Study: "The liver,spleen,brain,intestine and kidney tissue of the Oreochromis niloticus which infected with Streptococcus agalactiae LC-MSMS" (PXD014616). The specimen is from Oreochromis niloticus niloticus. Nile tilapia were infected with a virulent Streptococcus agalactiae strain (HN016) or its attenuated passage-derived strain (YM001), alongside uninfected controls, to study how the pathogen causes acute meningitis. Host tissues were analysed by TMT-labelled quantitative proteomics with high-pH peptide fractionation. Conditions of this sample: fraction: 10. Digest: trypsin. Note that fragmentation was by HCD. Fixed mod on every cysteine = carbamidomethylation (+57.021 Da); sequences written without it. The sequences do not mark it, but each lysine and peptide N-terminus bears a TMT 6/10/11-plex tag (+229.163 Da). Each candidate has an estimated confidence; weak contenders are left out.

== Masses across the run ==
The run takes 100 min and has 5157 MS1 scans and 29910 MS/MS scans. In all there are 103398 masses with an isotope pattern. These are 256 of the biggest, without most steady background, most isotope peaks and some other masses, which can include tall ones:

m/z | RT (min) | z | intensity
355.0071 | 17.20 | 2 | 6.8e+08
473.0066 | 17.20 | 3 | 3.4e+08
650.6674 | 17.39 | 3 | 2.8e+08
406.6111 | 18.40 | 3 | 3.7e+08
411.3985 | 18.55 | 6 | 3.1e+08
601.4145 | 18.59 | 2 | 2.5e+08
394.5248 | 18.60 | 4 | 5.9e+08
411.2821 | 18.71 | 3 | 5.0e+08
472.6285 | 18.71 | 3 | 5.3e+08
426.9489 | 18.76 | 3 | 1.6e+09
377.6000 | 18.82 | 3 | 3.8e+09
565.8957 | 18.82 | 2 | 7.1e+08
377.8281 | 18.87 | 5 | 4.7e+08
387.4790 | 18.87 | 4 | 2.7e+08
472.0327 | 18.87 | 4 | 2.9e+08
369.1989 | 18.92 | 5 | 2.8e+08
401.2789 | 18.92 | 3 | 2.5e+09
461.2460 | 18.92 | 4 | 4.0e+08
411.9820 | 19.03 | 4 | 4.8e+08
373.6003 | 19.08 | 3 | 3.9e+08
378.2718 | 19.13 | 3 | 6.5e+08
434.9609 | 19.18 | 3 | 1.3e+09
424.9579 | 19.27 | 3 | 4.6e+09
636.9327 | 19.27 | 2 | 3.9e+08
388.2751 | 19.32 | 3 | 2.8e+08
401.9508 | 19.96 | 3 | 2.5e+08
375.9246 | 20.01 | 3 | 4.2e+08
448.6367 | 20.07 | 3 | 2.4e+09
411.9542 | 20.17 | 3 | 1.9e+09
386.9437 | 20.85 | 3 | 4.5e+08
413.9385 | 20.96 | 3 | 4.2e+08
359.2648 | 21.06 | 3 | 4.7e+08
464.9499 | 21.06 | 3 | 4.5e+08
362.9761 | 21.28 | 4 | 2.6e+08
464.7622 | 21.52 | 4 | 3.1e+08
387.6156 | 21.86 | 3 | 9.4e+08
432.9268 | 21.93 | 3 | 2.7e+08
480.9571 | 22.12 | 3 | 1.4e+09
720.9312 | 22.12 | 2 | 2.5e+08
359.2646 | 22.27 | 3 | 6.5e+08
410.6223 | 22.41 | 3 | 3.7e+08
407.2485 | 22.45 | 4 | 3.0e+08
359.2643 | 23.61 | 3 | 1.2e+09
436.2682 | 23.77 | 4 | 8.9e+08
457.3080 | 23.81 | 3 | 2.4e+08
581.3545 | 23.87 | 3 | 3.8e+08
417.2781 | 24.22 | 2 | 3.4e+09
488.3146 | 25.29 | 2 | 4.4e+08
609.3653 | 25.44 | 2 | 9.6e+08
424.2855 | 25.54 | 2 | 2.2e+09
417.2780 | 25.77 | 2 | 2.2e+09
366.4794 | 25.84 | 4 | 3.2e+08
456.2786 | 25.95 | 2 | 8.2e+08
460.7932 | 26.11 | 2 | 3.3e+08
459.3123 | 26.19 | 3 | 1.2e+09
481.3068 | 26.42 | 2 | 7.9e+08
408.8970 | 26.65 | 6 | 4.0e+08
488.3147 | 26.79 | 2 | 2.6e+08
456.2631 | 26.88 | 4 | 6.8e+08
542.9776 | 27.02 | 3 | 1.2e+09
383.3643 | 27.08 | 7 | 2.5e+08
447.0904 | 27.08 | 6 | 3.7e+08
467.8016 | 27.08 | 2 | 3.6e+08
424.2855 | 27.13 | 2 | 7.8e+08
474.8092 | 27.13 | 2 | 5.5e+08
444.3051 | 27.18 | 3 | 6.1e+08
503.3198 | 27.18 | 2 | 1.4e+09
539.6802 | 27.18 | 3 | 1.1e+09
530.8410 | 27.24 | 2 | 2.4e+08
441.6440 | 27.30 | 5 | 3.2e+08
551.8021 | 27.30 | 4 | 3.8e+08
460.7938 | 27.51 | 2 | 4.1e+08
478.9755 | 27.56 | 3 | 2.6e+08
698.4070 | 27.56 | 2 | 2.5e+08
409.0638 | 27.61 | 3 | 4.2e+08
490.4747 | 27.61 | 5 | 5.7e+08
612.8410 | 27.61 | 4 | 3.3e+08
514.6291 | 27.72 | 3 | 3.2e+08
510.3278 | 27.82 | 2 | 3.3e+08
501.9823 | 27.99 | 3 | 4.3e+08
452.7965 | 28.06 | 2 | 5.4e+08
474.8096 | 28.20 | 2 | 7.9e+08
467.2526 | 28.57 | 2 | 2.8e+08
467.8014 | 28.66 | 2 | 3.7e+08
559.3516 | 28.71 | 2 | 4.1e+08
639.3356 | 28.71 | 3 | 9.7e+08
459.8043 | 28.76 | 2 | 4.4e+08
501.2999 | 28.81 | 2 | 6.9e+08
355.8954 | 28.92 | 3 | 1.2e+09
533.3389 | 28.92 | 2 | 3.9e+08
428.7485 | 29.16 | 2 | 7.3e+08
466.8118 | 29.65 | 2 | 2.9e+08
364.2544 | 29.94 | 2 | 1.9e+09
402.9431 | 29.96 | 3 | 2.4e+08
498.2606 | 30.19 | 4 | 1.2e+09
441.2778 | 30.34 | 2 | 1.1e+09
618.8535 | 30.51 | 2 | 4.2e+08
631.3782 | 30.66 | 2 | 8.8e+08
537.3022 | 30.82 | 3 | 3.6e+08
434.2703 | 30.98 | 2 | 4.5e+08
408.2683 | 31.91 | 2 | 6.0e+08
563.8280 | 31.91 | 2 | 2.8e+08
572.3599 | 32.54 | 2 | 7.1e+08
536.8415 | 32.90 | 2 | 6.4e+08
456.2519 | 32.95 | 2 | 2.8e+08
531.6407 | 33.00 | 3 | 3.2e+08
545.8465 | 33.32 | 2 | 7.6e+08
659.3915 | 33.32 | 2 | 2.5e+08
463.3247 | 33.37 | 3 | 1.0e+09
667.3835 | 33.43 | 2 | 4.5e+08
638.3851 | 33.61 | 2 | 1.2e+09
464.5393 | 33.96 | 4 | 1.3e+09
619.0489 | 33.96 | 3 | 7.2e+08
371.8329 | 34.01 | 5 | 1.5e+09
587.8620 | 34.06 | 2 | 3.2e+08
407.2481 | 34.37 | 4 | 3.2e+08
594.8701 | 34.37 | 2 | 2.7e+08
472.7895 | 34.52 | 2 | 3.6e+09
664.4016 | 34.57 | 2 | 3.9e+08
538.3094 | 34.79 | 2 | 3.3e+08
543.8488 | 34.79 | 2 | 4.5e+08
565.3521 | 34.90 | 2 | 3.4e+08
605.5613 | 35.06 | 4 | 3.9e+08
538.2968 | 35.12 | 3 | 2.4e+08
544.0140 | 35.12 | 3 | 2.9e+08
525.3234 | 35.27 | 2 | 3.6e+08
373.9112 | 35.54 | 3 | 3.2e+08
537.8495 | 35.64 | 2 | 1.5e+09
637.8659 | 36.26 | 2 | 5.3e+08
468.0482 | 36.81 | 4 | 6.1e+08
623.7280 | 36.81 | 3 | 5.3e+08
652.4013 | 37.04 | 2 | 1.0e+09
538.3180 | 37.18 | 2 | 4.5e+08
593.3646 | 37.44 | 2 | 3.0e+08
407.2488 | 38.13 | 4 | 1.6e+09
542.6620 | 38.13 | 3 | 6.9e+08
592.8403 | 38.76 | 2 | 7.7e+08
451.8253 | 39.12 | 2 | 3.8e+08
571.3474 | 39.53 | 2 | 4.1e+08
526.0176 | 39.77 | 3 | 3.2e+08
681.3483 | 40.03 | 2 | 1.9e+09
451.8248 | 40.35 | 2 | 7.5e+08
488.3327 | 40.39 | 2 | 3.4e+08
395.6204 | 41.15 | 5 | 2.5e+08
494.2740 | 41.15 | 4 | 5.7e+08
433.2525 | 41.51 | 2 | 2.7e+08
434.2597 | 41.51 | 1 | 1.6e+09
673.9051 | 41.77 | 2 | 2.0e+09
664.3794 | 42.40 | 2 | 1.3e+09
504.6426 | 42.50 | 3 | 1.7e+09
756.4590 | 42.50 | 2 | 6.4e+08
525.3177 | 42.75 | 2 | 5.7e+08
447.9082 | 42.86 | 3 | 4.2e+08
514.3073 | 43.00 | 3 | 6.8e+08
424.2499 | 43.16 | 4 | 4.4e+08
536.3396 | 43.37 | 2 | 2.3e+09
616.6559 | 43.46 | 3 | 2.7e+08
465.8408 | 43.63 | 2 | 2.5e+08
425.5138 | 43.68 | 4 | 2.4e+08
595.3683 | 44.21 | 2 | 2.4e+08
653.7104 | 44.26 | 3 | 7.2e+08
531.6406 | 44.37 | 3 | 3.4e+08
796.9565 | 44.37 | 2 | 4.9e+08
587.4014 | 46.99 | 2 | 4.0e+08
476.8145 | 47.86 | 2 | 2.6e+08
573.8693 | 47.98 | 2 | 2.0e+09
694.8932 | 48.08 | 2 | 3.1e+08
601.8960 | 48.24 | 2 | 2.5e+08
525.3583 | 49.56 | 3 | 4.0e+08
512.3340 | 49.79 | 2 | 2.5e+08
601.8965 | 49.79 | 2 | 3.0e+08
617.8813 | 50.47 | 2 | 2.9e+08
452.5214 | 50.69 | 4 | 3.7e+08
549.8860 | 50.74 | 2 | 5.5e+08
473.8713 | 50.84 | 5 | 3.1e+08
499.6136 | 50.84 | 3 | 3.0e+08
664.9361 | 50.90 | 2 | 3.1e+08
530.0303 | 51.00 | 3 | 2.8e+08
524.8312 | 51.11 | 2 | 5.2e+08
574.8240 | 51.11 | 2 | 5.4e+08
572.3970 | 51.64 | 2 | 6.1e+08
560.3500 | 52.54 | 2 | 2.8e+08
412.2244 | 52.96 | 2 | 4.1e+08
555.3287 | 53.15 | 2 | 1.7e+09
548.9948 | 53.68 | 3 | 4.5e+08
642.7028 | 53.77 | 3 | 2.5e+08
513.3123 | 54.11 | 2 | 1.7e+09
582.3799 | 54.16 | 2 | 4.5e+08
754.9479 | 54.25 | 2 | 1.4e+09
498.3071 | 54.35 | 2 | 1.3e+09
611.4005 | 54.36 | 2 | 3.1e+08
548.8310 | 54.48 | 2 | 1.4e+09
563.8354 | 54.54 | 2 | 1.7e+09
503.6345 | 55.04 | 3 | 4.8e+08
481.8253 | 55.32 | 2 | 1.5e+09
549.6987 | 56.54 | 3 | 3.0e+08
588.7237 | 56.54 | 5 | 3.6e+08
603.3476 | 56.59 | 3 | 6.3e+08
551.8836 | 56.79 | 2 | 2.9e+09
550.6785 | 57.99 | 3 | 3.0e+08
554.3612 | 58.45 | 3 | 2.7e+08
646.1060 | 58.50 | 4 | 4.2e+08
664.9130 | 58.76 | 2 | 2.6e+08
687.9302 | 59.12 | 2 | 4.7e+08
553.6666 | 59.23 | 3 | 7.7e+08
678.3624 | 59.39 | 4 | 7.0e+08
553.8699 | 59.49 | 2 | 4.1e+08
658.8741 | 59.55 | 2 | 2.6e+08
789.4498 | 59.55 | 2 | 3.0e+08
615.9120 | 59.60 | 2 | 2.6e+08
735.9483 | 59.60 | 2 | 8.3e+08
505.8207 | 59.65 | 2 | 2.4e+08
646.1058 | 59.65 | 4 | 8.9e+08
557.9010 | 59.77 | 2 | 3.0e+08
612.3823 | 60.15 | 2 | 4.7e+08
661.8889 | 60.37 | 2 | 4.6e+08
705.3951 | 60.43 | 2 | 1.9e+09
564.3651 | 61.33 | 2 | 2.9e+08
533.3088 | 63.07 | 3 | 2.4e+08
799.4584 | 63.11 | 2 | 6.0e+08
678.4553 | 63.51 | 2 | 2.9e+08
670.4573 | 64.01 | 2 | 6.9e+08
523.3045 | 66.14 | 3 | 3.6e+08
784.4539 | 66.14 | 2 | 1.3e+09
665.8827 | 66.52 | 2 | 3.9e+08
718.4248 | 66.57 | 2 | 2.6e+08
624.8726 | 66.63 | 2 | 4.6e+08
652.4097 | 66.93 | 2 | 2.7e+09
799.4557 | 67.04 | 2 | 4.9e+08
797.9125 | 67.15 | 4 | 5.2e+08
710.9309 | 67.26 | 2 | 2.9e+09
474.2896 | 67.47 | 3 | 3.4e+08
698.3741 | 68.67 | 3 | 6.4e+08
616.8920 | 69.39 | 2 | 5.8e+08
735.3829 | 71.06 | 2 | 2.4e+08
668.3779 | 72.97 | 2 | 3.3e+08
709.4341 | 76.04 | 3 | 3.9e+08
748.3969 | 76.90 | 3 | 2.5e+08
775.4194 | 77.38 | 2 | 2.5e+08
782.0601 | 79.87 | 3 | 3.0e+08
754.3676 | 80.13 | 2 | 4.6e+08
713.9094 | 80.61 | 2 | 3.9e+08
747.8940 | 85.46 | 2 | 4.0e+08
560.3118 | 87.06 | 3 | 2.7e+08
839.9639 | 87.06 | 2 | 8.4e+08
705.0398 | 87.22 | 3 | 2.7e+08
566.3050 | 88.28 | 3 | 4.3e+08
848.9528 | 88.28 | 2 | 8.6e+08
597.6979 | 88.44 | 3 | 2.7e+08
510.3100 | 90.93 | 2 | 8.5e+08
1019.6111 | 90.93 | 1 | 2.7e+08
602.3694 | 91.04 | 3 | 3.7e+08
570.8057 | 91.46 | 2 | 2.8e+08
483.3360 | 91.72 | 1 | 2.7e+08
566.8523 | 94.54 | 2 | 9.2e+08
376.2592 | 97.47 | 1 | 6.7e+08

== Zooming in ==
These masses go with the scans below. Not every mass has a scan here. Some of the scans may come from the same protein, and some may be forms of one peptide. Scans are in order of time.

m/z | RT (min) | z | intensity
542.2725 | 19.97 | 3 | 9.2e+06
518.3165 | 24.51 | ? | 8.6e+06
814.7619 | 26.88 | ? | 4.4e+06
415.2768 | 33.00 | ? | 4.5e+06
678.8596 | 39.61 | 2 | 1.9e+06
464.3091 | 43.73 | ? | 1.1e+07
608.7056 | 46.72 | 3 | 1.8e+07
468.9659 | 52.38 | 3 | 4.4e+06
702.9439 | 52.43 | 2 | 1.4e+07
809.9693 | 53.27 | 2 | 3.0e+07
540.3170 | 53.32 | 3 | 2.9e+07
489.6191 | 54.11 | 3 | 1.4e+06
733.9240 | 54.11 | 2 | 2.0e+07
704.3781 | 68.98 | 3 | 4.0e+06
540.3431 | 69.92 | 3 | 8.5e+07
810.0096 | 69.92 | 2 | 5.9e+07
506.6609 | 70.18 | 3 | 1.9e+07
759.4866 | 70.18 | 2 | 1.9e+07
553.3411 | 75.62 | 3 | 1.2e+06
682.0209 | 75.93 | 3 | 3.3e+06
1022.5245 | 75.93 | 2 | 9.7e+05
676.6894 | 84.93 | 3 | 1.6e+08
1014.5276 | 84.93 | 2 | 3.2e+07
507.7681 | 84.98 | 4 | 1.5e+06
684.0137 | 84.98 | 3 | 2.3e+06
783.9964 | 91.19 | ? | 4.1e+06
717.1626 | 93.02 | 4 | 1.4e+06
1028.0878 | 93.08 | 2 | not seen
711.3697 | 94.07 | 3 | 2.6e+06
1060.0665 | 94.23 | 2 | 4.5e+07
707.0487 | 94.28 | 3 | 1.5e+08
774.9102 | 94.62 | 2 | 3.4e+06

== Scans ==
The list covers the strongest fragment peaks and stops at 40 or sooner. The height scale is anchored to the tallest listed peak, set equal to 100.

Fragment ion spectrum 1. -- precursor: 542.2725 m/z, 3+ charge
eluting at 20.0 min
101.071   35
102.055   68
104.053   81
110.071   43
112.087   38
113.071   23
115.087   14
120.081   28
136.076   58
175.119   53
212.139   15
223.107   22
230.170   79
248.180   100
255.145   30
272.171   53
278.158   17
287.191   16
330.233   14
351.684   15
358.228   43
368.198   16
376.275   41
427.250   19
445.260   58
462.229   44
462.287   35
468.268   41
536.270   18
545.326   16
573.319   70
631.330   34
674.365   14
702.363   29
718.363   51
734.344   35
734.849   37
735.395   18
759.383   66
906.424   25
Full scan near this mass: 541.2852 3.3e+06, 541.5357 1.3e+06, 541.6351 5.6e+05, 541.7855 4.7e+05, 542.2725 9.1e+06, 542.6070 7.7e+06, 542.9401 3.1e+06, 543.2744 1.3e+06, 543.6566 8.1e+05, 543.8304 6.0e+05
Peaks accounted for:
104.053  imm(M)
230.170  cleaved tag
573.319  b4
102.055  imm(E)
759.383  b6
136.076  imm(Y)
445.260  b3
272.171  y2
175.119  y1
718.363  y6-17
462.229  y8(2+)
358.228  b2
468.268  y4-17
112.087  imm(R-17)
101.071  imm(Q)
631.330  y5-17
255.145  y2-17
702.363  b5
906.424  y8-17
427.250  b3-18
536.270  prec-18(3+)
735.395  y6
545.326  a4
287.191  b1
368.198  y6(2+)
674.365  a5
330.233  a2
Interpretation: GASQEGMSYGRPR (0.99)

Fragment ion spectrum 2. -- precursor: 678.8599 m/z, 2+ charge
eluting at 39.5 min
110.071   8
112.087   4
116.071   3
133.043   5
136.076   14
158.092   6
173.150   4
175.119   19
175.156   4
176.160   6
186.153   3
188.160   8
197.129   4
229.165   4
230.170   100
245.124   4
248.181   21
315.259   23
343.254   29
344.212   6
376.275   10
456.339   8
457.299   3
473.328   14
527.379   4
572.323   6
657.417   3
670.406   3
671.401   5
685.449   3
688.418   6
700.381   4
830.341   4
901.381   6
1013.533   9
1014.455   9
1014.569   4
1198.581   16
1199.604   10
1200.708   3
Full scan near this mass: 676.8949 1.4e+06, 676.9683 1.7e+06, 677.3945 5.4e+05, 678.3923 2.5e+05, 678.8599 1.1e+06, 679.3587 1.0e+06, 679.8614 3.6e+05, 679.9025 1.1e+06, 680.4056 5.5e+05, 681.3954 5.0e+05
Peaks accounted for:
230.170  cleaved tag
343.254  b1
315.259  a1
175.119  y1
136.076  imm(Y)
1014.455  y9
456.339  b2
901.381  y8
158.092  y1-17
133.043  imm(C(cam))
830.341  y7
245.124  y2-17
112.087  imm(R-17)
527.379  b3
685.449  b5
Interpretation: IIAGTSCYSR (0.99)

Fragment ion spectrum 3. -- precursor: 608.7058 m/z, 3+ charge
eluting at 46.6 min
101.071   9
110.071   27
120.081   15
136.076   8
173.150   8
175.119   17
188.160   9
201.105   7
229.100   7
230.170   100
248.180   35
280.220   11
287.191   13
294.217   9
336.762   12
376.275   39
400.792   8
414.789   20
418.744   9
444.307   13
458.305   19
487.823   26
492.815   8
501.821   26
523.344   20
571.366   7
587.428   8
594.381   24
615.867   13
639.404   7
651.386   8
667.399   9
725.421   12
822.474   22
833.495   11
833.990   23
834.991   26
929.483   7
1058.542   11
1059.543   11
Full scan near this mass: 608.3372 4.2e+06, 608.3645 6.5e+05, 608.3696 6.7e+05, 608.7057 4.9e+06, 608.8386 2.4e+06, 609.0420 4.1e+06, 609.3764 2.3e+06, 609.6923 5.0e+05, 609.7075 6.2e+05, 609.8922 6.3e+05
Peaks accounted for:
230.170  cleaved tag
376.275  y1
501.821  b5(2+)
594.381  y3
822.474  y5
523.344  y2
414.789  b3(2+)
458.305  b4(2+)
120.081  imm(F)
615.867  b7(2+)
725.421  y4
294.217  b1(2+)
101.071  imm(Q)
651.386  b8(2+)
492.815  b5-18(2+)
587.428  b1
Interpretation: KIQSSPMAFK (0.99)

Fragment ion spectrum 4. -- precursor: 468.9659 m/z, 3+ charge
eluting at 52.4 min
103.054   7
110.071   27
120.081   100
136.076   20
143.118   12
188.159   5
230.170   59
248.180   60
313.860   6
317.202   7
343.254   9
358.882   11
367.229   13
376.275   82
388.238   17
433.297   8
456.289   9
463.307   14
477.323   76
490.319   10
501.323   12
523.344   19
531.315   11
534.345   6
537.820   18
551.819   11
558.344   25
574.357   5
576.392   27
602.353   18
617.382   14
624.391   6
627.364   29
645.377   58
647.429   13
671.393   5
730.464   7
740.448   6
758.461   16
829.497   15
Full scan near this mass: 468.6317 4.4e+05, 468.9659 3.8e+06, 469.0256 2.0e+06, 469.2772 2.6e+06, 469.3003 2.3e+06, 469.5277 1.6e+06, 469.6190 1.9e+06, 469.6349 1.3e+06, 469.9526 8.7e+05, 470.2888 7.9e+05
Peaks accounted for:
376.275  y1
477.323  y2
230.170  cleaved tag
645.377  b5
627.364  b5-18
576.392  y3
558.344  b4
388.238  b2
758.461  b6
829.497  b7
617.382  a5
647.429  y4
501.323  b3
317.202  b1
730.464  a6
740.448  b6-18
Interpretation: SALGSLAVTK (0.99)

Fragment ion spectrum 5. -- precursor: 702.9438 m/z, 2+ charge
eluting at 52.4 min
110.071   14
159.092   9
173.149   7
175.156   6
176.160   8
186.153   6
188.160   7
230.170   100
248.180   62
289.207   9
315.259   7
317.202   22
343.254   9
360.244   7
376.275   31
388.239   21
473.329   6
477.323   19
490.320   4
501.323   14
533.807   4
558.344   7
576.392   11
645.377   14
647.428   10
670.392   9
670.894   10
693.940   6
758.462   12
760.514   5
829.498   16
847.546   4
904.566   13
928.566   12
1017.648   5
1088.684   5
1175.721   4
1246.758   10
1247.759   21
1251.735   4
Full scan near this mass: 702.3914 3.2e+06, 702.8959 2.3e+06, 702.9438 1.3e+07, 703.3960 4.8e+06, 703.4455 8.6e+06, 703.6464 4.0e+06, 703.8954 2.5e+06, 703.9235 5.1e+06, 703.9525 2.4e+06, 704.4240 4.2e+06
Same neutral mass as scan 4, in a different charge state and at about the same time. The peaks in common include scan 4's b4, b5, b6, b7, y1, y2, y3 and y4.
Peaks accounted for:
230.170  cleaved tag
376.275  y1
317.202  b1
388.239  b2
477.323  y2
829.498  b7
501.323  b3
645.377  b5
904.566  y7
758.462  b6
928.566  b8
576.392  y3
647.428  y4
289.207  a1
558.344  b4
360.244  a2
693.940  prec-18(2+)
473.329  a3
1017.648  y8
760.514  y5
1088.684  y9
847.546  y6
Interpretation: SALGSLAVTK (0.99)

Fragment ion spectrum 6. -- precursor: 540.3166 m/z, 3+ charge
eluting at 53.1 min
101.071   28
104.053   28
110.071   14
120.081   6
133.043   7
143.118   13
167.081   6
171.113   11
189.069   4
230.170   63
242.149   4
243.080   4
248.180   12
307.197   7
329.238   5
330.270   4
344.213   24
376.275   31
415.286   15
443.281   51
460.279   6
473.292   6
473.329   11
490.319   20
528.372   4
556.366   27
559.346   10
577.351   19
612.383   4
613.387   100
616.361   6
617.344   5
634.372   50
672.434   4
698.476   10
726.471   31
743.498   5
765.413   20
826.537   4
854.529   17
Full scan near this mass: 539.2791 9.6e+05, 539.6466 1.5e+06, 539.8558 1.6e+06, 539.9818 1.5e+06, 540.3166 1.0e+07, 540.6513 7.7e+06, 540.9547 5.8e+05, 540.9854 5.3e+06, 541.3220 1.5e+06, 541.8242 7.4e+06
Peaks accounted for:
613.387  b4
230.170  cleaved tag
443.281  b2
634.372  y4
726.471  b5
376.275  y1
104.053  imm(M)
101.071  imm(Q)
556.366  b3
344.213  b1
490.319  y2
765.413  y5
577.351  y3
854.529  b6
415.286  a2
143.118  internal-IG-28
171.113  internal-IG
698.476  a5
616.361  y4-18
473.292  y2-17
617.344  y4-17
826.537  a6
528.372  a3
189.069  internal-MG
242.149  internal-LQ
Interpretation: NVIGLQMGSNK (0.99)

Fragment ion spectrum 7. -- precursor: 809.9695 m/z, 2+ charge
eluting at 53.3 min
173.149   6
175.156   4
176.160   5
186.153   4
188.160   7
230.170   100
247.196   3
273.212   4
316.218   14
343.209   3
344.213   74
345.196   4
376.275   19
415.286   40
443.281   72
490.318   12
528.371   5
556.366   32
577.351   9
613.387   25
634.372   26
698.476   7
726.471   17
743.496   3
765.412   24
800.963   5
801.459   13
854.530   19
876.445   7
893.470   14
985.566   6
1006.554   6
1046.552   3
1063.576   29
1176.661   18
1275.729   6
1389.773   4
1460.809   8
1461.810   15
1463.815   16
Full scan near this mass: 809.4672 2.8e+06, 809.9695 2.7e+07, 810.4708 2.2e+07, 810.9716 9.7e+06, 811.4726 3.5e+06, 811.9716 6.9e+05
The same neutral mass as scan 6, at another charge and at about the same time. The peaks in common include that scan's b4, b5, b6, y1, y2, y3, y4 and y5.
Peaks accounted for:
230.170  cleaved tag
344.213  b1
443.281  b2
415.286  a2
556.366  b3
1063.576  y8
634.372  y4
613.387  b4
765.412  y5
376.275  y1
854.530  b6
1176.661  y9
726.471  b5
893.470  y6
316.218  a1
801.459  prec-17(2+)
490.318  y2
577.351  y3
698.476  a5
876.445  y6-17
985.566  b7
1275.729  y10
1006.554  y7
528.371  a3
800.963  prec-18(2+)
1046.552  y8-17
Interpretation: NVIGLQMGSNK (0.99)

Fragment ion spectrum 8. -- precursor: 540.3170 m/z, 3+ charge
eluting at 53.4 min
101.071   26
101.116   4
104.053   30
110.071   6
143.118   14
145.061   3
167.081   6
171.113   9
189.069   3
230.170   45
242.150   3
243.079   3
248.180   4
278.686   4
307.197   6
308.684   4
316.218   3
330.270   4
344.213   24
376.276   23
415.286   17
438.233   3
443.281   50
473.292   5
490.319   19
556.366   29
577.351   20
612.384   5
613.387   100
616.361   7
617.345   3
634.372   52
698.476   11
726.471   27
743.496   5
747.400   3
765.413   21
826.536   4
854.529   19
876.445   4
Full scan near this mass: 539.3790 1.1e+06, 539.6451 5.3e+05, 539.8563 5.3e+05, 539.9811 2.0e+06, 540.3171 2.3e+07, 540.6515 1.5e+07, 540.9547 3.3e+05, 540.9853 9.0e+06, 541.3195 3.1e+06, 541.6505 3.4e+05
Same precursor as scan 6 and at about the same time. Shared peaks include that scan's b4, b5, b6, y1, y2, y3, y4 and y5.
Peaks accounted for:
613.387  b4
634.372  y4
443.281  b2
230.170  cleaved tag
104.053  imm(M)
556.366  b3
726.471  b5
101.071  imm(Q)
344.213  b1
376.276  y1
765.413  y5
577.351  y3
490.319  y2
854.529  b6
415.286  a2
143.118  internal-IG-28
698.476  a5
171.113  internal-IG
616.361  y4-18
473.292  y2-17
826.536  a6
308.684  y4-18(2+)
876.445  y6-17
145.061  internal-GS
617.345  y4-17
189.069  internal-MG
242.150  internal-LQ
316.218  a1
438.233  y6-18(2+)
747.400  y5-18
Interpretation: NVIGLQMGSNK (0.99)

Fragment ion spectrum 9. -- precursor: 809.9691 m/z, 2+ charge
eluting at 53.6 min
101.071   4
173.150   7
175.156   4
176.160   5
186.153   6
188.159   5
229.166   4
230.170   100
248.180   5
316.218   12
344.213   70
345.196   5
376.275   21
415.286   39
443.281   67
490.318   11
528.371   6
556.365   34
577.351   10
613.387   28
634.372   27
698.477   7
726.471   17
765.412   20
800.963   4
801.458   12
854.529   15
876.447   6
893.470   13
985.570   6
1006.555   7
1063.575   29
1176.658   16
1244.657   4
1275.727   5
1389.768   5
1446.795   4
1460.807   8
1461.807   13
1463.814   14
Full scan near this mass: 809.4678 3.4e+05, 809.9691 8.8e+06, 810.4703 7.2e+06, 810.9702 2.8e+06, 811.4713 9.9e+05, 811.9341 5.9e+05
Same precursor as scan 7 and at about the same time. Recurring here: scan 7's y3, y4, y5, y6, y7, y8, y9 and y10.
Peaks accounted for:
230.170  cleaved tag
344.213  b1
443.281  b2
415.286  a2
556.365  b3
1063.575  y8
613.387  b4
634.372  y4
376.275  y1
765.412  y5
726.471  b5
1176.658  y9
854.529  b6
893.470  y6
316.218  a1
801.458  prec-17(2+)
490.318  y2
577.351  y3
1006.555  y7
698.477  a5
876.447  y6-17
528.371  a3
985.570  b7
1275.727  y10
101.071  imm(Q)
800.963  prec-18(2+)
Interpretation: NVIGLQMGSNK (0.99)

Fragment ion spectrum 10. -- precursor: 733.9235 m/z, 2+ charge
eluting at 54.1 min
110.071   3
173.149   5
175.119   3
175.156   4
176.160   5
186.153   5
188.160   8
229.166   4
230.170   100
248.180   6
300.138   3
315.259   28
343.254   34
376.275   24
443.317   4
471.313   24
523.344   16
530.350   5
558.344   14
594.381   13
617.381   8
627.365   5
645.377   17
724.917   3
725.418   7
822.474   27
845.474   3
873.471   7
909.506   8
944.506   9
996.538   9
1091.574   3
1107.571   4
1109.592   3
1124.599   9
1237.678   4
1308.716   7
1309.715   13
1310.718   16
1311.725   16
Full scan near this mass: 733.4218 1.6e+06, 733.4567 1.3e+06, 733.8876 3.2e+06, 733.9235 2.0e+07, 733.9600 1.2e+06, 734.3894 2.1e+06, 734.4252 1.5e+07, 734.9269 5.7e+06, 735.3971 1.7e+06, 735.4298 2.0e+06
Against scan 3, the neutral mass is about 357.26 Da lighter. Shared peaks include scan 3's y1, y2, y3, y4 and y5.
Peaks accounted for:
230.170  cleaved tag
343.254  b1
315.259  a1
822.474  y5
471.313  b2
376.275  y1
645.377  b4
523.344  y2
558.344  b3
594.381  y3
1124.599  y8
996.538  y7
944.506  b7
909.506  y6
617.381  a4
873.471  b6
725.418  y4
627.365  b4-18
530.350  a3
1107.571  y8-17
443.317  a2
1091.574  b8
724.917  prec-18(2+)
300.138  internal-PMA
845.474  a6
Interpretation: IQSSPMAFK (0.99)

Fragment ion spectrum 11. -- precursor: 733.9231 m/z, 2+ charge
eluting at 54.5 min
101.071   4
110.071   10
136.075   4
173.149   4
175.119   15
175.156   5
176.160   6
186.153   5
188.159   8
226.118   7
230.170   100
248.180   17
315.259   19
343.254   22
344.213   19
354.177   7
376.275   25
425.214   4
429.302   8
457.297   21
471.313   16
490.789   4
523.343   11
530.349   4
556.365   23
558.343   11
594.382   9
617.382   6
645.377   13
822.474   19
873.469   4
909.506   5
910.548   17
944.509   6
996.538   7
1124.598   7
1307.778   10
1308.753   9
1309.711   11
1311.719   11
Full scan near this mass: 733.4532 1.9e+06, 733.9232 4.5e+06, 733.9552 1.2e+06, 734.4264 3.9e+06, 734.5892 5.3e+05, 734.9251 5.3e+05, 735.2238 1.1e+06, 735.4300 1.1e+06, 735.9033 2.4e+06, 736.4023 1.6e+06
The same precursor as scan 10 and at about the same time. Shared peaks include scan 10's b7, y1, y2, y3, y5, y6, y7 and y8.
Peaks accounted for:
230.170  cleaved tag
376.275  y1
343.254  b1
315.259  a1
822.474  y5
471.313  b2
645.377  b4
558.343  b3
523.343  y2
594.382  y3
996.538  y7
1124.598  y8
944.509  b7
617.382  a4
909.506  y6
101.071  imm(Q)
873.469  b6
530.349  a3
Interpretation: IQSSPMAFK (0.99)

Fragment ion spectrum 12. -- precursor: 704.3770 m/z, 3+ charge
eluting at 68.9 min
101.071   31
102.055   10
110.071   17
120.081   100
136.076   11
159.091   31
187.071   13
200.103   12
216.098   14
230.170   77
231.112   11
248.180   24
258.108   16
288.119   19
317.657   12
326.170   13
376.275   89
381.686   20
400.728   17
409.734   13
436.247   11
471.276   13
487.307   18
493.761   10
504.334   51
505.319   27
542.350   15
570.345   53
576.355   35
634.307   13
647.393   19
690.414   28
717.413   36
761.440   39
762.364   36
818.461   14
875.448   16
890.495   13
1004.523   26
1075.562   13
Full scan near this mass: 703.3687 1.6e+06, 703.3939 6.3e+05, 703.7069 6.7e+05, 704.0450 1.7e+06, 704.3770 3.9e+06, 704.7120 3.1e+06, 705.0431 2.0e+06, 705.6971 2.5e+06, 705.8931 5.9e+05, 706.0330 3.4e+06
Peaks accounted for:
120.081  imm(F)
376.275  y1
230.170  cleaved tag
761.440  y5
762.364  b4
576.355  y3
101.071  imm(Q)
505.319  y2
647.393  y4
487.307  y2-18
875.448  b5
634.307  b3
102.055  imm(E)
Interpretation: QM(+15.99)EQISQFLNAAEK (0.99)

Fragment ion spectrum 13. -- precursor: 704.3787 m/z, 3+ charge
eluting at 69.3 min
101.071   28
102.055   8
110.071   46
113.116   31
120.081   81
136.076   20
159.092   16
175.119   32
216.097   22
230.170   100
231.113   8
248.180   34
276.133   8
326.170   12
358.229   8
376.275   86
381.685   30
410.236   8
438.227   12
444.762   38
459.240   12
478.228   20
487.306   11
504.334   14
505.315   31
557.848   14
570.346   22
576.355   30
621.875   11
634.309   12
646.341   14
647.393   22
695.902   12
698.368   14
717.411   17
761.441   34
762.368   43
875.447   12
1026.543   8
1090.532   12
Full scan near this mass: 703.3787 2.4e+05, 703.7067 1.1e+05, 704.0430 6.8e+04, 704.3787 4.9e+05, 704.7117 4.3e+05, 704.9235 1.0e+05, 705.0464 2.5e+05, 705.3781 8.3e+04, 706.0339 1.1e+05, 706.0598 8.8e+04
The same precursor as scan 12 and at about the same time. Shared peaks include scan 12's b3, b4, b5, y1, y2, y3, y4 and y5.
Peaks accounted for:
230.170  cleaved tag
376.275  y1
120.081  imm(F)
762.368  b4
761.441  y5
505.315  y2
576.355  y3
101.071  imm(Q)
647.393  y4
698.368  prec-18(3+)
875.447  b5
1090.532  b7
634.309  b3
487.306  y2-18
1026.543  b7-64
102.055  imm(E)
358.229  b1
Interpretation: QM(+15.99)EQISQFLNAAEK (0.99)

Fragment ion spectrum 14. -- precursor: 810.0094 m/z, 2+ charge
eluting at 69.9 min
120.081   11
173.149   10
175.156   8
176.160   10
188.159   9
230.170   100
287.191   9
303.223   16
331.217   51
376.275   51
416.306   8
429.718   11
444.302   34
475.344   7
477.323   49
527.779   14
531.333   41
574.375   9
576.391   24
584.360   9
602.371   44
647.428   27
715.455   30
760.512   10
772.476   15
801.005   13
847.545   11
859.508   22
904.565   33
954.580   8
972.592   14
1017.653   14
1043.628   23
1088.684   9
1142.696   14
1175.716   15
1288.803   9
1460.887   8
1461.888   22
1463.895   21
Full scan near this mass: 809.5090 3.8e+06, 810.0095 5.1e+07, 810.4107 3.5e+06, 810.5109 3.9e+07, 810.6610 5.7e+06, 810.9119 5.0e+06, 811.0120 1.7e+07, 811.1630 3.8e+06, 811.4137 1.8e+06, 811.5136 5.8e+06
Against scan 4, the neutral mass is about 214.13 Da heavier. Shared peaks include scan 4's y1, y2, y3 and y4. Shifted by that mass: scan 4's b1 to 531.333 (b3 here), b2 to 602.371 (b4 here), b3 to 715.455 (b5 here), b4 to 772.476 (b6 here), b5 to 859.508 (b7 here).
Peaks accounted for:
230.170  cleaved tag
376.275  y1
331.217  b1
477.323  y2
602.371  b4
531.333  b3
444.302  b2
904.565  y7
715.455  b5
647.428  y4
576.391  y3
1043.628  b9
859.508  b7
303.223  a1
1175.716  y10
772.476  b6
1142.696  b10
1017.653  y8
972.592  b8
801.005  prec-18(2+)
847.545  y6
760.512  y5
1088.684  y9
584.360  b4-18
1288.803  y11
574.375  a4
954.580  b8-18
416.306  a2
Interpretation: TLSALGSLAVTK (0.99)

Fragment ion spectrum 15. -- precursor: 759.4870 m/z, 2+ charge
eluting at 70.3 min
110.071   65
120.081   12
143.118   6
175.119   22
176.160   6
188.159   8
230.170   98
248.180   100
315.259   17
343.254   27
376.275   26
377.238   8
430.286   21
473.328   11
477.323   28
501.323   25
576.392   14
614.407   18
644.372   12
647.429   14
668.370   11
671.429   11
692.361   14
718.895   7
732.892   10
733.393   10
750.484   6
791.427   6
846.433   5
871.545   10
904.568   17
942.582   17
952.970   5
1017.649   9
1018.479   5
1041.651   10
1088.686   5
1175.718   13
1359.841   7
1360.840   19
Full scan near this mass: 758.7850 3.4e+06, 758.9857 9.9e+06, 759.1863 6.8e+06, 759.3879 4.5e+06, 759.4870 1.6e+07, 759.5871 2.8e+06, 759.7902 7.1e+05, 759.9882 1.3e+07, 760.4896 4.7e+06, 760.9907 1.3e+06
Compared with scan 14, this peptide measures about 101.04 Da lighter. The peaks in common include scan 14's y1, y2, y3, y4, y7, y8, y9 and y10. Moved by the same mass: that scan's b2 to 343.254 (b1 here), b3 to 430.286 (b2 here), b4 to 501.323 (b3 here), b5 to 614.407 (b4 here), b6 to 671.429 (b5 here).
Peaks accounted for:
230.170  cleaved tag
477.323  y2
343.254  b1
376.275  y1
501.323  b3
430.286  b2
614.407  b4
315.259  a1
942.582  b8
904.568  y7
647.429  y4
576.392  y3
1175.718  y10
473.328  a3
671.429  b5
871.545  b7
1041.651  b9
1017.649  y8
750.484  prec-18(2+)
1088.686  y9
Interpretation: LSALGSLAVTK (0.99)

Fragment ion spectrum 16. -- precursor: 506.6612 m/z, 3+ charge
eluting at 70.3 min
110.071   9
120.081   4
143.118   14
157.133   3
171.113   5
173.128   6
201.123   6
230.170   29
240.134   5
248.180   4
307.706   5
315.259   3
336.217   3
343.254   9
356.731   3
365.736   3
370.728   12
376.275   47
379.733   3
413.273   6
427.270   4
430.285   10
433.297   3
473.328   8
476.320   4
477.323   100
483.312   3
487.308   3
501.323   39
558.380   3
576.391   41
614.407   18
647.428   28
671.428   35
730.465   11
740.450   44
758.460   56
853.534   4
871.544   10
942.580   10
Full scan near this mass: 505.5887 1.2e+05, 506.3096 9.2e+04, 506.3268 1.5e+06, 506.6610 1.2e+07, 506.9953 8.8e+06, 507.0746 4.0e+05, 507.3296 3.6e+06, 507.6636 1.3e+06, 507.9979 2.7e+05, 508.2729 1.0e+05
The same neutral mass as scan 15, in a different charge state and at about the same time. Shared peaks include that scan's b4, b5, b7, b8, y1, y2, y3 and y4.
Peaks accounted for:
477.323  y2
758.460  b6
376.275  y1
740.450  b6-18
576.391  y3
501.323  b3
671.428  b5
230.170  cleaved tag
647.428  y4
614.407  b4
143.118  internal-LG-28
730.465  a6
942.580  b8
871.544  b7
430.285  b2
343.254  b1
473.328  a3
173.128  internal-SL-28
201.123  internal-SL
171.113  internal-LG
853.534  b7-18
315.259  a1
483.312  b3-18
558.380  y3-18
Interpretation: LSALGSLAVTK (0.99)

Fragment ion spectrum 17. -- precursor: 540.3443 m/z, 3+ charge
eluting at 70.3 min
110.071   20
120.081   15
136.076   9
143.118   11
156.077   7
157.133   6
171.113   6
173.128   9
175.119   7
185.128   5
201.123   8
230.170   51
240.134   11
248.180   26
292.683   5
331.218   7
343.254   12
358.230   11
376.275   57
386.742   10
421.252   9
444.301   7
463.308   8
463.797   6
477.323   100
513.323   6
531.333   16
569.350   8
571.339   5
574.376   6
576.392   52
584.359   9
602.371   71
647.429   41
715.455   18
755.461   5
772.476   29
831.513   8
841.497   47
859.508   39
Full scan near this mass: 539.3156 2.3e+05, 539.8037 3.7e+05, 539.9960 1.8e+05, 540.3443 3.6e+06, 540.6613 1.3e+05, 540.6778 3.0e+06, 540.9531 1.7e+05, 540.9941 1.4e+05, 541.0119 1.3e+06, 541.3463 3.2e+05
Same neutral mass as scan 14, in a different charge state and at about the same time. Shared peaks include scan 14's b4, b5, b6, b7, y1, y2, y3 and y4.
Peaks accounted for:
477.323  y2
602.371  b4
376.275  y1
576.392  y3
230.170  cleaved tag
841.497  b7-18
647.429  y4
859.508  b7
772.476  b6
715.455  b5
531.333  b3
143.118  internal-LG-28
584.359  b4-18
173.128  internal-LS-28
831.513  a7
201.123  internal-LS
331.218  b1
444.301  b2
513.323  b3-18
157.133  internal-AL-28
171.113  internal-LG
574.376  a4
185.128  internal-AL
Interpretation: TLSALGSLAVTK (0.99)

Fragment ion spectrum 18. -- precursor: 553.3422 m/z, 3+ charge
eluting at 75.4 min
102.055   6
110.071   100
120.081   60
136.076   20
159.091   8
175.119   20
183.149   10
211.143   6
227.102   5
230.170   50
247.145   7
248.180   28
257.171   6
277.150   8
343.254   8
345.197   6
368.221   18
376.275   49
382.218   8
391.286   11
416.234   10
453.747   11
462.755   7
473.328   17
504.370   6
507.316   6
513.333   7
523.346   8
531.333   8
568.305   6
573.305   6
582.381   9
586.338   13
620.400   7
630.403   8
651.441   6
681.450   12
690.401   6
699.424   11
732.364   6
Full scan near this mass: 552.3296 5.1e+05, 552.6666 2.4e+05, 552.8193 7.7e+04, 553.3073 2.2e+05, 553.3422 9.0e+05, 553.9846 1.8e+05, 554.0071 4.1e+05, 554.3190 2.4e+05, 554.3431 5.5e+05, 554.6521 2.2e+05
Peaks accounted for:
110.071  imm(H)
230.170  cleaved tag
376.275  y1
586.338  b4
699.424  b5
620.400  y3
507.316  y2
Interpretation: VDAALHSLLMK with an M+2 precursor (0.75)

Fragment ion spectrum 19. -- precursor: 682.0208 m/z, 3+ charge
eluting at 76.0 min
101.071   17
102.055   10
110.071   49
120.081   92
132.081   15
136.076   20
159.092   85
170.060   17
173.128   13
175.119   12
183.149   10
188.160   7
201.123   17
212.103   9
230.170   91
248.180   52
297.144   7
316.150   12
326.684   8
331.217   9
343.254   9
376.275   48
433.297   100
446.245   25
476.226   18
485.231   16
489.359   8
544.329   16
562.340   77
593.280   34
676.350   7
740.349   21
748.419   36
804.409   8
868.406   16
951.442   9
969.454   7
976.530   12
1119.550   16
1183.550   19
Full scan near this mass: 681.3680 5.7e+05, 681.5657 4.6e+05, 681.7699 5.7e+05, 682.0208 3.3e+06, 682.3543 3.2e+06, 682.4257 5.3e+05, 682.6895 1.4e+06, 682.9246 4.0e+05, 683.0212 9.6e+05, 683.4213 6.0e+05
Peaks accounted for:
433.297  y2
120.081  imm(F)
230.170  cleaved tag
159.092  imm(W)
562.340  y3
376.275  y1
748.419  y4
593.280  b3
446.245  b2
740.349  b4
1183.550  b8
201.123  internal-TV
101.071  imm(Q)
544.329  y3-18
1119.550  b8-64
868.406  b5
173.128  internal-TV-28
316.150  internal-TVD
976.530  y6
102.055  imm(E)
331.217  b1
951.442  b6-18
804.409  b5-64
969.454  b6
676.350  prec-17(3+)
Interpretation: TDM(+15.99)FQTVDLWEGK (0.99)

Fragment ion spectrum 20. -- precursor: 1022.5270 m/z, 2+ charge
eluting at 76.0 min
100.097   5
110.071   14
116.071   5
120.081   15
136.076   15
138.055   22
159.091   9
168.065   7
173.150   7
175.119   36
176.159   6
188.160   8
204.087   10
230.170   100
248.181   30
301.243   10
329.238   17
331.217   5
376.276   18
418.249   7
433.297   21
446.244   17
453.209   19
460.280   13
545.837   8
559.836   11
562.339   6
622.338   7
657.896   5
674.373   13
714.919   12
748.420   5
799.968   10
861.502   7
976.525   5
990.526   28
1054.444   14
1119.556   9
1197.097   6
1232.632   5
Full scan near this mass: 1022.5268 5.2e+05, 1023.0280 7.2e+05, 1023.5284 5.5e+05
Same neutral mass as scan 19, at another charge and at about the same time. The peaks in common include scan 19's b1, b2, y1, y2, y3, y4 and y6.
Peaks accounted for:
230.170  cleaved tag
990.526  prec-64(2+)
433.297  y2
376.276  y1
446.244  b2
120.081  imm(F)
159.091  imm(W)
1119.556  b8-64
861.502  y5
418.249  a2
562.339  y3
748.420  y4
331.217  b1
1232.632  b9-64
976.525  y6
Interpretation: TDM(+15.99)FQTVDLWEGK (0.99)

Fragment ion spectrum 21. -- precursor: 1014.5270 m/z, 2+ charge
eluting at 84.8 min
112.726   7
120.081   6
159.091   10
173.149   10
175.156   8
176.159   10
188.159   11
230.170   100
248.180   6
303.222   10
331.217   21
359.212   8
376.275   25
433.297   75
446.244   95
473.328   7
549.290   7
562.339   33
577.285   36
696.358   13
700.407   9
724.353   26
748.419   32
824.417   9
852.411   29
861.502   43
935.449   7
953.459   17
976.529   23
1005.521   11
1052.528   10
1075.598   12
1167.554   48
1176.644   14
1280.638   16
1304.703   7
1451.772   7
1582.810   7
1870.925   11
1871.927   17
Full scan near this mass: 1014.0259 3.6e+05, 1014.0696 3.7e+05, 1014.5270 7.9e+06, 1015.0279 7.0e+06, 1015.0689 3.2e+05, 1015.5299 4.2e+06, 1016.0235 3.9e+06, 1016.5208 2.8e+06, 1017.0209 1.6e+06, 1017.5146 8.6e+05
Compared with scan 20, this peptide measures about 16.00 Da lighter. Recurring here: scan 20's b1, b2, y1, y2, y3, y4, y5 and y6.
Peaks accounted for:
230.170  cleaved tag
446.244  b2
433.297  y2
1167.554  b8
861.502  y5
577.285  b3
562.339  y3
748.419  y4
852.411  b5
724.353  b4
376.275  y1
976.529  y6
331.217  b1
953.459  b6
1280.638  b9
1176.644  y8
696.358  a4
1075.598  y7
1005.521  prec-18(2+)
159.091  imm(W)
1052.528  b7
303.222  a1
824.417  a5
549.290  a3
1582.810  y11
1451.772  y10
1304.703  y9
935.449  b6-18
120.081  imm(F)
Interpretation: TDMFQTVDLWEGK (0.99)

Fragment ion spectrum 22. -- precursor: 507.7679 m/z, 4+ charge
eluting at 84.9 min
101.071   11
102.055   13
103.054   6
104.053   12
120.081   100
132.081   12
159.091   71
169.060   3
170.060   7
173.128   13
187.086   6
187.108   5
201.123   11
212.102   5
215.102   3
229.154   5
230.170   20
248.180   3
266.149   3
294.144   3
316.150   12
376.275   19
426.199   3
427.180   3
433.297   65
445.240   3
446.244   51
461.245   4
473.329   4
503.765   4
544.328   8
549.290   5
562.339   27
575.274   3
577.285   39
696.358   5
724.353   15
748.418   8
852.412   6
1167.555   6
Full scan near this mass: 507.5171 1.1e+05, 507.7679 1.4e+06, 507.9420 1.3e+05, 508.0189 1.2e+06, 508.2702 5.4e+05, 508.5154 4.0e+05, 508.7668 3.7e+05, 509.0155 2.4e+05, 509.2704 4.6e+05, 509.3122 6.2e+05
The same neutral mass as scan 21, in a different charge state and at about the same time. Recurring here: scan 21's b3, b4, b5, b8, y1, y2, y3 and y4.
Peaks accounted for:
120.081  imm(F)
159.091  imm(W)
433.297  y2
446.244  b2
577.285  b3
562.339  y3
230.170  cleaved tag
376.275  y1
724.353  b4
173.128  internal-TV-28
102.055  imm(E)
104.053  imm(M)
316.150  internal-TVD
101.071  imm(Q)
201.123  internal-TV
544.328  y3-18
748.418  y4
852.412  b5
1167.555  b8
187.108  internal-VD-28
696.358  a4
549.290  a3
215.102  internal-VD
Interpretation: TDMFQTVDLWEGK (0.99)

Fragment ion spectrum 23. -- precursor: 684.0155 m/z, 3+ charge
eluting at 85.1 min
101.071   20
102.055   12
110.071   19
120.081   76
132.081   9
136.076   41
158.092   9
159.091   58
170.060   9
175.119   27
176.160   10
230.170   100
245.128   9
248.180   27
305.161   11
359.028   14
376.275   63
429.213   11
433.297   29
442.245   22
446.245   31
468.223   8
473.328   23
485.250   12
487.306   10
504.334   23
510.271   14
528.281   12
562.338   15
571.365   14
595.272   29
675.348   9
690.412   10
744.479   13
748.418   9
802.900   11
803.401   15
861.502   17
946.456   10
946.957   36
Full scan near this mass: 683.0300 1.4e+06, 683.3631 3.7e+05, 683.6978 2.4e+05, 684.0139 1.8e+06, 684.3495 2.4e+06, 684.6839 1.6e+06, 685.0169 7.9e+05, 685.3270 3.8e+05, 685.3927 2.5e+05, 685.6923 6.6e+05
Relative to scan 22, the neutral mass is about 21.98 Da heavier. Shared peaks include that scan's b2, y1, y2, y3 and y4.
Peaks accounted for:
230.170  cleaved tag
120.081  imm(F)
376.275  y1
159.091  imm(W)
446.245  b2
433.297  y2
101.071  imm(Q)
861.502  y5
803.401  y11(2+) 13C
562.338  y3
102.055  imm(E)
429.213  internal-LWE
802.900  y11(2+)
748.418  y4
Interpretation: TDMFQTVDLWEGK, carrying a sodium ion in place of a proton (+21.982 Da) at an undetermined site (0.90)

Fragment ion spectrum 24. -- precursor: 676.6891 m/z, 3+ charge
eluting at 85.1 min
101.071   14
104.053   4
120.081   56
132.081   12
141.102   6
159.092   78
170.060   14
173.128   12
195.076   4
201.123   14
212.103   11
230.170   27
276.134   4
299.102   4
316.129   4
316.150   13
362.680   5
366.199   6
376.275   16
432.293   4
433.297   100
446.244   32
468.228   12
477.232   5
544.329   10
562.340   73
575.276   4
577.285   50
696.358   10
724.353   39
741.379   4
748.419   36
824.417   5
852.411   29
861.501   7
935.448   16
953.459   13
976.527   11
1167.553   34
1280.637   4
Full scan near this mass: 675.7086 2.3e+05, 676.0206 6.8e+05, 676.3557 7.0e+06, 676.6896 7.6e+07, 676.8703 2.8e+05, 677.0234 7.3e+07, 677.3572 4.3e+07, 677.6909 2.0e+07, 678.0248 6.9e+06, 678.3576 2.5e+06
Same neutral mass as scan 22, at another charge and at about the same time. The peaks in common include that scan's b3, b4, b5, b8, y1, y2, y3 and y4.
Peaks accounted for:
433.297  y2
159.092  imm(W)
562.340  y3
120.081  imm(F)
577.285  b3
724.353  b4
748.419  y4
1167.553  b8
446.244  b2
852.411  b5
230.170  cleaved tag
376.275  y1
935.448  b6-18
101.071  imm(Q)
201.123  internal-TV
316.150  internal-TVD
953.459  b6
173.128  internal-TV-28
976.527  y6
696.358  a4
544.329  y3-18
861.501  y5
366.199  y4-17(2+)
824.417  a5
1280.637  b9
104.053  imm(M)
276.134  internal-FQ
316.129  internal-WE
Interpretation: TDMFQTVDLWEGK (0.99)

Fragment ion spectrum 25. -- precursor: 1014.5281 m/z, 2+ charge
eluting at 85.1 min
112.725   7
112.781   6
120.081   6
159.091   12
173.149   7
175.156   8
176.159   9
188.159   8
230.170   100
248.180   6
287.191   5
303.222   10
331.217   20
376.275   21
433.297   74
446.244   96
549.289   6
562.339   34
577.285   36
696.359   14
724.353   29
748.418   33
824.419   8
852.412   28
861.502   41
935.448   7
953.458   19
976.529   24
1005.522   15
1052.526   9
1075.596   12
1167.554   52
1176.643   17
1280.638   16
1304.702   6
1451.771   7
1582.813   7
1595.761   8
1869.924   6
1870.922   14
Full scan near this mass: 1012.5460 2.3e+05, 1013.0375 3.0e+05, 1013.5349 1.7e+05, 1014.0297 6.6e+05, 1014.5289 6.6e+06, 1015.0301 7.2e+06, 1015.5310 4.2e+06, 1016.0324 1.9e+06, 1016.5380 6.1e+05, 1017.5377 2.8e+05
The same neutral mass as scan 22, in a different charge state and at about the same time. Recurring here: scan 22's b3, b4, b5, b8, y1, y2, y3 and y4.
Peaks accounted for:
230.170  cleaved tag
446.244  b2
433.297  y2
1167.554  b8
861.502  y5
577.285  b3
562.339  y3
748.418  y4
724.353  b4
852.412  b5
976.529  y6
376.275  y1
331.217  b1
953.458  b6
1176.643  y8
1280.638  b9
1005.522  prec-18(2+)
696.359  a4
159.091  imm(W)
1075.596  y7
303.222  a1
1052.526  b7
824.419  a5
1595.761  b11
935.448  b6-18
1451.771  y10
1582.813  y11
549.289  a3
1304.702  y9
120.081  imm(F)
Interpretation: TDMFQTVDLWEGK (0.99)

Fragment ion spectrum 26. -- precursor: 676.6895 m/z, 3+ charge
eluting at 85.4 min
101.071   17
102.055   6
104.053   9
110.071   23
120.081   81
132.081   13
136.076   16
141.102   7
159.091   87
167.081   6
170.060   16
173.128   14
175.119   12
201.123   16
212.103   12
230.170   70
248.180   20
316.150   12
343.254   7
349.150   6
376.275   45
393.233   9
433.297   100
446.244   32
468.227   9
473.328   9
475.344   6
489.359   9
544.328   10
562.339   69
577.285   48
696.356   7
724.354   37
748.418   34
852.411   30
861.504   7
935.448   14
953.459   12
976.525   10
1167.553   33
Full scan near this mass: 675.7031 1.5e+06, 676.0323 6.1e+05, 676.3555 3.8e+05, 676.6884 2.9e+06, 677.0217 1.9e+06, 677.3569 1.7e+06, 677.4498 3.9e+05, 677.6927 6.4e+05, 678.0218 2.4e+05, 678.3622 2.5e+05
The same precursor as scan 24 and at about the same time. Shared peaks include scan 24's b6, b8, y1, y2, y3, y4, y5 and y6.
Peaks accounted for:
433.297  y2
159.091  imm(W)
120.081  imm(F)
230.170  cleaved tag
562.339  y3
577.285  b3
376.275  y1
724.354  b4
748.418  y4
1167.553  b8
446.244  b2
852.411  b5
101.071  imm(Q)
201.123  internal-TV
173.128  internal-TV-28
935.448  b6-18
316.150  internal-TVD
953.459  b6
544.328  y3-18
976.525  y6
104.053  imm(M)
696.356  a4
861.504  y5
102.055  imm(E)
Interpretation: TDMFQTVDLWEGK (0.99)

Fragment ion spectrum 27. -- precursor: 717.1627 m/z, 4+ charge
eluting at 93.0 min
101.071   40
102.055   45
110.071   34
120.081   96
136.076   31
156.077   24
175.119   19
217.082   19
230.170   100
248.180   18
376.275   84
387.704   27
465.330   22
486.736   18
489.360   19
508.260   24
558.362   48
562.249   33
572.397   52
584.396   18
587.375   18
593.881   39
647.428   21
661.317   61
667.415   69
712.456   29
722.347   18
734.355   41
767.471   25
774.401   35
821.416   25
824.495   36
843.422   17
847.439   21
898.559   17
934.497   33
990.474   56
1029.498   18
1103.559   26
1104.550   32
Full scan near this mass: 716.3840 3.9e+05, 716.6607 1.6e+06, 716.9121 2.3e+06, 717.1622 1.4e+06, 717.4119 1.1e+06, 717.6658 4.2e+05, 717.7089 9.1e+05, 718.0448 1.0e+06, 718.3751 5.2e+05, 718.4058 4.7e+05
Peaks accounted for:
230.170  cleaved tag
120.081  imm(F)
376.275  y1
667.415  y8(2+)
661.317  b4
990.474  b7
572.397  y3
558.362  y6(2+)
102.055  imm(E)
593.881  y7(2+)
824.495  y11(2+)
774.401  b5
562.249  b3
1103.559  b8
767.471  y10(2+)
465.330  y4(2+)
217.082  internal-SE
843.422  b6-18
Interpretation: DGCVLSELINSLFAGEKPVK with an M+2 precursor (0.99)

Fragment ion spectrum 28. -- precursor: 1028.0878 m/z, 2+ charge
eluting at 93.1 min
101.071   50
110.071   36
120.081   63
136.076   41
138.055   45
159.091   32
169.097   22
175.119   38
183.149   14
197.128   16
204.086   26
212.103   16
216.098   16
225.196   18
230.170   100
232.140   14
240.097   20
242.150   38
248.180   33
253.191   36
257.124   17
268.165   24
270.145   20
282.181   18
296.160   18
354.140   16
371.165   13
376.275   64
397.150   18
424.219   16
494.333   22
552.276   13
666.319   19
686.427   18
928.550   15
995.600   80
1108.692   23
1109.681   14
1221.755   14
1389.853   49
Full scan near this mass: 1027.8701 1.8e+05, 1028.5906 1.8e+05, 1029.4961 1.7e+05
Peaks accounted for: -
Interpretation: none found

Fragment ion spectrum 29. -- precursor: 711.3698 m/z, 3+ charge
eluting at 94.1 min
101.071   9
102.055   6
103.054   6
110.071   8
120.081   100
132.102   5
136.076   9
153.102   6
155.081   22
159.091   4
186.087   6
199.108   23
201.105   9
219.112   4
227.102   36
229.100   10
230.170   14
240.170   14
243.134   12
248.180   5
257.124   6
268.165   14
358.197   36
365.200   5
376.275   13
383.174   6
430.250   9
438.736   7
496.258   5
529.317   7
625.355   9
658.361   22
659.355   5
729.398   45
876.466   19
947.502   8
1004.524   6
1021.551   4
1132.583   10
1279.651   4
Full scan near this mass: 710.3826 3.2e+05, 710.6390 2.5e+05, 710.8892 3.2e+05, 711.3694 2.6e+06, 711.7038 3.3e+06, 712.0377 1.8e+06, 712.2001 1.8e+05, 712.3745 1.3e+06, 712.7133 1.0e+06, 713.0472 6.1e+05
Peaks accounted for:
120.081  imm(F)
729.398  b5
358.197  y3
227.102  internal-PE
199.108  internal-PE-28
658.361  b4
155.081  internal-PG
876.466  b6
230.170  cleaved tag
268.165  internal-PGL
243.134  y2-18
229.100  internal-PM
1132.583  b9
201.105  internal-PM-28
101.071  imm(Q)
625.355  y6
430.250  b2
947.502  b7
529.317  b3
102.055  imm(E)
1004.524  b8
186.087  internal-GQ
383.174  internal-PMPG
257.124  internal-AGQ
132.102  y1
496.258  internal-PMPGL
1279.651  b10
219.112  internal-AF
Interpretation: AEVEAFAGQFPMPGLPEL (0.99)

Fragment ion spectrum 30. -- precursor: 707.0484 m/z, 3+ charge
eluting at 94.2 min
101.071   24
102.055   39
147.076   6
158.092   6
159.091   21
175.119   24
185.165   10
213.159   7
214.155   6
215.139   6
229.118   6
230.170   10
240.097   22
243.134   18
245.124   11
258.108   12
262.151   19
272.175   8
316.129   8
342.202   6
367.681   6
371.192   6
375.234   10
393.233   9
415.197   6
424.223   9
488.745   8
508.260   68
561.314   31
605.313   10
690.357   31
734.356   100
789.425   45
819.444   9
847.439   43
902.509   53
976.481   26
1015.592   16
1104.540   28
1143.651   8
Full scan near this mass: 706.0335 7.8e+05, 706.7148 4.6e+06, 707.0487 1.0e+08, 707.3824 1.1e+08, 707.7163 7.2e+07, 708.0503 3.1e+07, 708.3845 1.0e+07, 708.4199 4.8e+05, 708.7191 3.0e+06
Peaks accounted for:
734.356  b4
508.260  b2
902.509  y7
789.425  y6
847.439  b5
102.055  imm(E)
690.357  y5
561.314  y4
1104.540  b7
976.481  b6
175.119  y1
101.071  imm(Q)
240.097  internal-EQ-18
159.091  imm(W)
262.151  y2
243.134  internal-EL
1015.592  y8
258.108  internal-EQ
245.124  y2-17
375.234  y3
230.170  cleaved tag
185.165  internal-LV-28
605.313  b3
393.233  b1
819.444  a5
1143.651  y9
316.129  internal-EW
213.159  internal-LV
158.092  y1-17
342.202  internal-LVE
371.192  internal-LEQ
229.118  internal-VE
215.139  internal-EL-28
415.197  internal-VEW
Interpretation: YDPELEQILVEWISR (0.99)

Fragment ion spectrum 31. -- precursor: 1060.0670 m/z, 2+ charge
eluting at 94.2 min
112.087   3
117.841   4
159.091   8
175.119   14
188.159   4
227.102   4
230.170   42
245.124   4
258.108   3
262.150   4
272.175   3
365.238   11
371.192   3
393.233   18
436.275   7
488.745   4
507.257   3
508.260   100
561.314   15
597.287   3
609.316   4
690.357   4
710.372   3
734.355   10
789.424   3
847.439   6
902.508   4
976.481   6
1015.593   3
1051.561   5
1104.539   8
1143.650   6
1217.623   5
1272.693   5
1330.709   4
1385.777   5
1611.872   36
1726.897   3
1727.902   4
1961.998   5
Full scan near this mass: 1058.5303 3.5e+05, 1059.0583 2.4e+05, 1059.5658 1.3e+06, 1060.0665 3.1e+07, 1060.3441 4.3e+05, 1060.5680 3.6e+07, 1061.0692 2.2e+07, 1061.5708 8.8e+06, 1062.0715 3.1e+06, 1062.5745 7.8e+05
The same neutral mass as scan 30, in a different charge state and at about the same time. Shared peaks include that scan's y1, y2, y4, y5, y6, y7, y8 and y9.
Peaks accounted for:
508.260  b2
230.170  cleaved tag
1611.872  y13
393.233  b1
561.314  y4
175.119  y1
365.238  a1
734.355  b4
159.091  imm(W)
1104.539  b7
847.439  b5
1143.650  y9
976.481  b6
1217.623  b8
1051.561  prec-17(2+)
1385.777  y11
1272.693  y10
262.150  y2
902.508  y7
245.124  y2-17
690.357  y5
1727.902  y14 13C
227.102  internal-PE
1330.709  b9
1726.897  y14
789.424  y6
258.108  internal-EQ
371.192  internal-LEQ
597.287  internal-PELEQ
710.372  internal-PELEQI
112.087  imm(R-17)
1015.593  y8
Interpretation: YDPELEQILVEWISR (0.99)

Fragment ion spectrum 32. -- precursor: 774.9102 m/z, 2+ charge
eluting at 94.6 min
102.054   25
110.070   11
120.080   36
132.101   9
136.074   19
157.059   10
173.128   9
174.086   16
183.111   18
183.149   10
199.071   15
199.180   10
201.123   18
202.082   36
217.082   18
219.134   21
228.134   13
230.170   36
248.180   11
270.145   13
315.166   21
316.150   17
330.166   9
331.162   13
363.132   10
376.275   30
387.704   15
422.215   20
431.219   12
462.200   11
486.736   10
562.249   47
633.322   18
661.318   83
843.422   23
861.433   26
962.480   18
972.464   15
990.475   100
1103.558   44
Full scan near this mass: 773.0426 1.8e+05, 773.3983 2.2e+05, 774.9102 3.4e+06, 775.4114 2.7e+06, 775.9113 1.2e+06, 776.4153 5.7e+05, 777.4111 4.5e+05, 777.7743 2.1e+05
Peaks accounted for:
990.475  b7
661.318  b4
562.249  b3
1103.558  b8
230.170  cleaved tag
202.082  internal-NS
861.433  b6
102.054  imm(E)
843.422  b6-18
315.166  y3-18
219.134  y2
962.480  a7
201.123  y2-18
633.322  a4
217.082  internal-SE
316.150  y3-17
174.086  internal-NS-28
972.464  b7-18
199.071  internal-SE-18
228.134  internal-IN
330.166  internal-LSE
132.101  y1
Interpretation: DGCVLSELINSL (0.99)

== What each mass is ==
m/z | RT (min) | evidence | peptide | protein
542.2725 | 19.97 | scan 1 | GASQEGMSYGRPR | TAGLN
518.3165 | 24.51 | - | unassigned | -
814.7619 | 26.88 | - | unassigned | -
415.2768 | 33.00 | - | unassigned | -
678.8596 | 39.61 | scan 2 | IIAGTSCYSR | SHMT1
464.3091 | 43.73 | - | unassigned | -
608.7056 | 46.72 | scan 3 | KIQSSPMAFK | TAGLN
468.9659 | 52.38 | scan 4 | SALGSLAVTK | TAGLN
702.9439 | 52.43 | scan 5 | SALGSLAVTK | TAGLN
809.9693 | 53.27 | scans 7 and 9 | NVIGLQMGSNK | TAGLN
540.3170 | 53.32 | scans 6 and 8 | NVIGLQMGSNK | TAGLN
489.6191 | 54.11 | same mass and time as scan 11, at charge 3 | IQSSPMAFK | TAGLN
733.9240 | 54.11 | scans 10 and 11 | IQSSPMAFK | TAGLN
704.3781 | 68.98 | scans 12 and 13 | QM(+15.99)EQISQFLNAAEK | TAGLN
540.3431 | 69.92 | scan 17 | TLSALGSLAVTK | TAGLN
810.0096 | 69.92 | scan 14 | TLSALGSLAVTK | TAGLN
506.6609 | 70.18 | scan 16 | LSALGSLAVTK | TAGLN
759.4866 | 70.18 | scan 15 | LSALGSLAVTK | TAGLN
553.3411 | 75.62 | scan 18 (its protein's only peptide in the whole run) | VDAALHSLLMK with an M+2 precursor (uncertain) | NAA35, if the peptide is right (rests on one peptide)
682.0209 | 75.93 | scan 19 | TDM(+15.99)FQTVDLWEGK | TAGLN
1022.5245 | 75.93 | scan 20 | TDM(+15.99)FQTVDLWEGK | TAGLN
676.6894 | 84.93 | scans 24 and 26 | TDMFQTVDLWEGK | TAGLN
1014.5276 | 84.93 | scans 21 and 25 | TDMFQTVDLWEGK | TAGLN
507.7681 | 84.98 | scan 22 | TDMFQTVDLWEGK | TAGLN
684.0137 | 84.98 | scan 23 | TDMFQTVDLWEGK with a sodium ion in place of a proton (+21.982 Da); the site is not settled | TAGLN
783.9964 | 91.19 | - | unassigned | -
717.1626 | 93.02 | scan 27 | DGCVLSELINSLFAGEKPVK with an M+2 precursor | TAGLN
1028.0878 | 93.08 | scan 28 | unassigned | -
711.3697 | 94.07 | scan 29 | AEVEAFAGQFPMPGLPEL | SHMT1
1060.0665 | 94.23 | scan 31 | YDPELEQILVEWISR | TAGLN
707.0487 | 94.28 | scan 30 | YDPELEQILVEWISR | TAGLN
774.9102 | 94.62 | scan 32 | DGCVLSELINSL | TAGLN

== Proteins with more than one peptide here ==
- Scans 1, 3, 4, 5, 6, 7, 8, 9, 10, 11, 12, 13, 14, 15, 16, 17, 19, 20, 21, 22, 23, 24, 25, 26, 27, 30, 31 and 32: 12 peptides of Transgelin (TAGLN, I3KIQ6). These scans cover residues 29-43, 65-108, 114-126, 134-145 and 178-201 of its 204 residues.
- Scans 2 and 29: 2 peptides of Serine hydroxymethyltransferase (SHMT1, A0A669F0I3). These scans cover residues 276-285 and 544-561 of its 561 residues.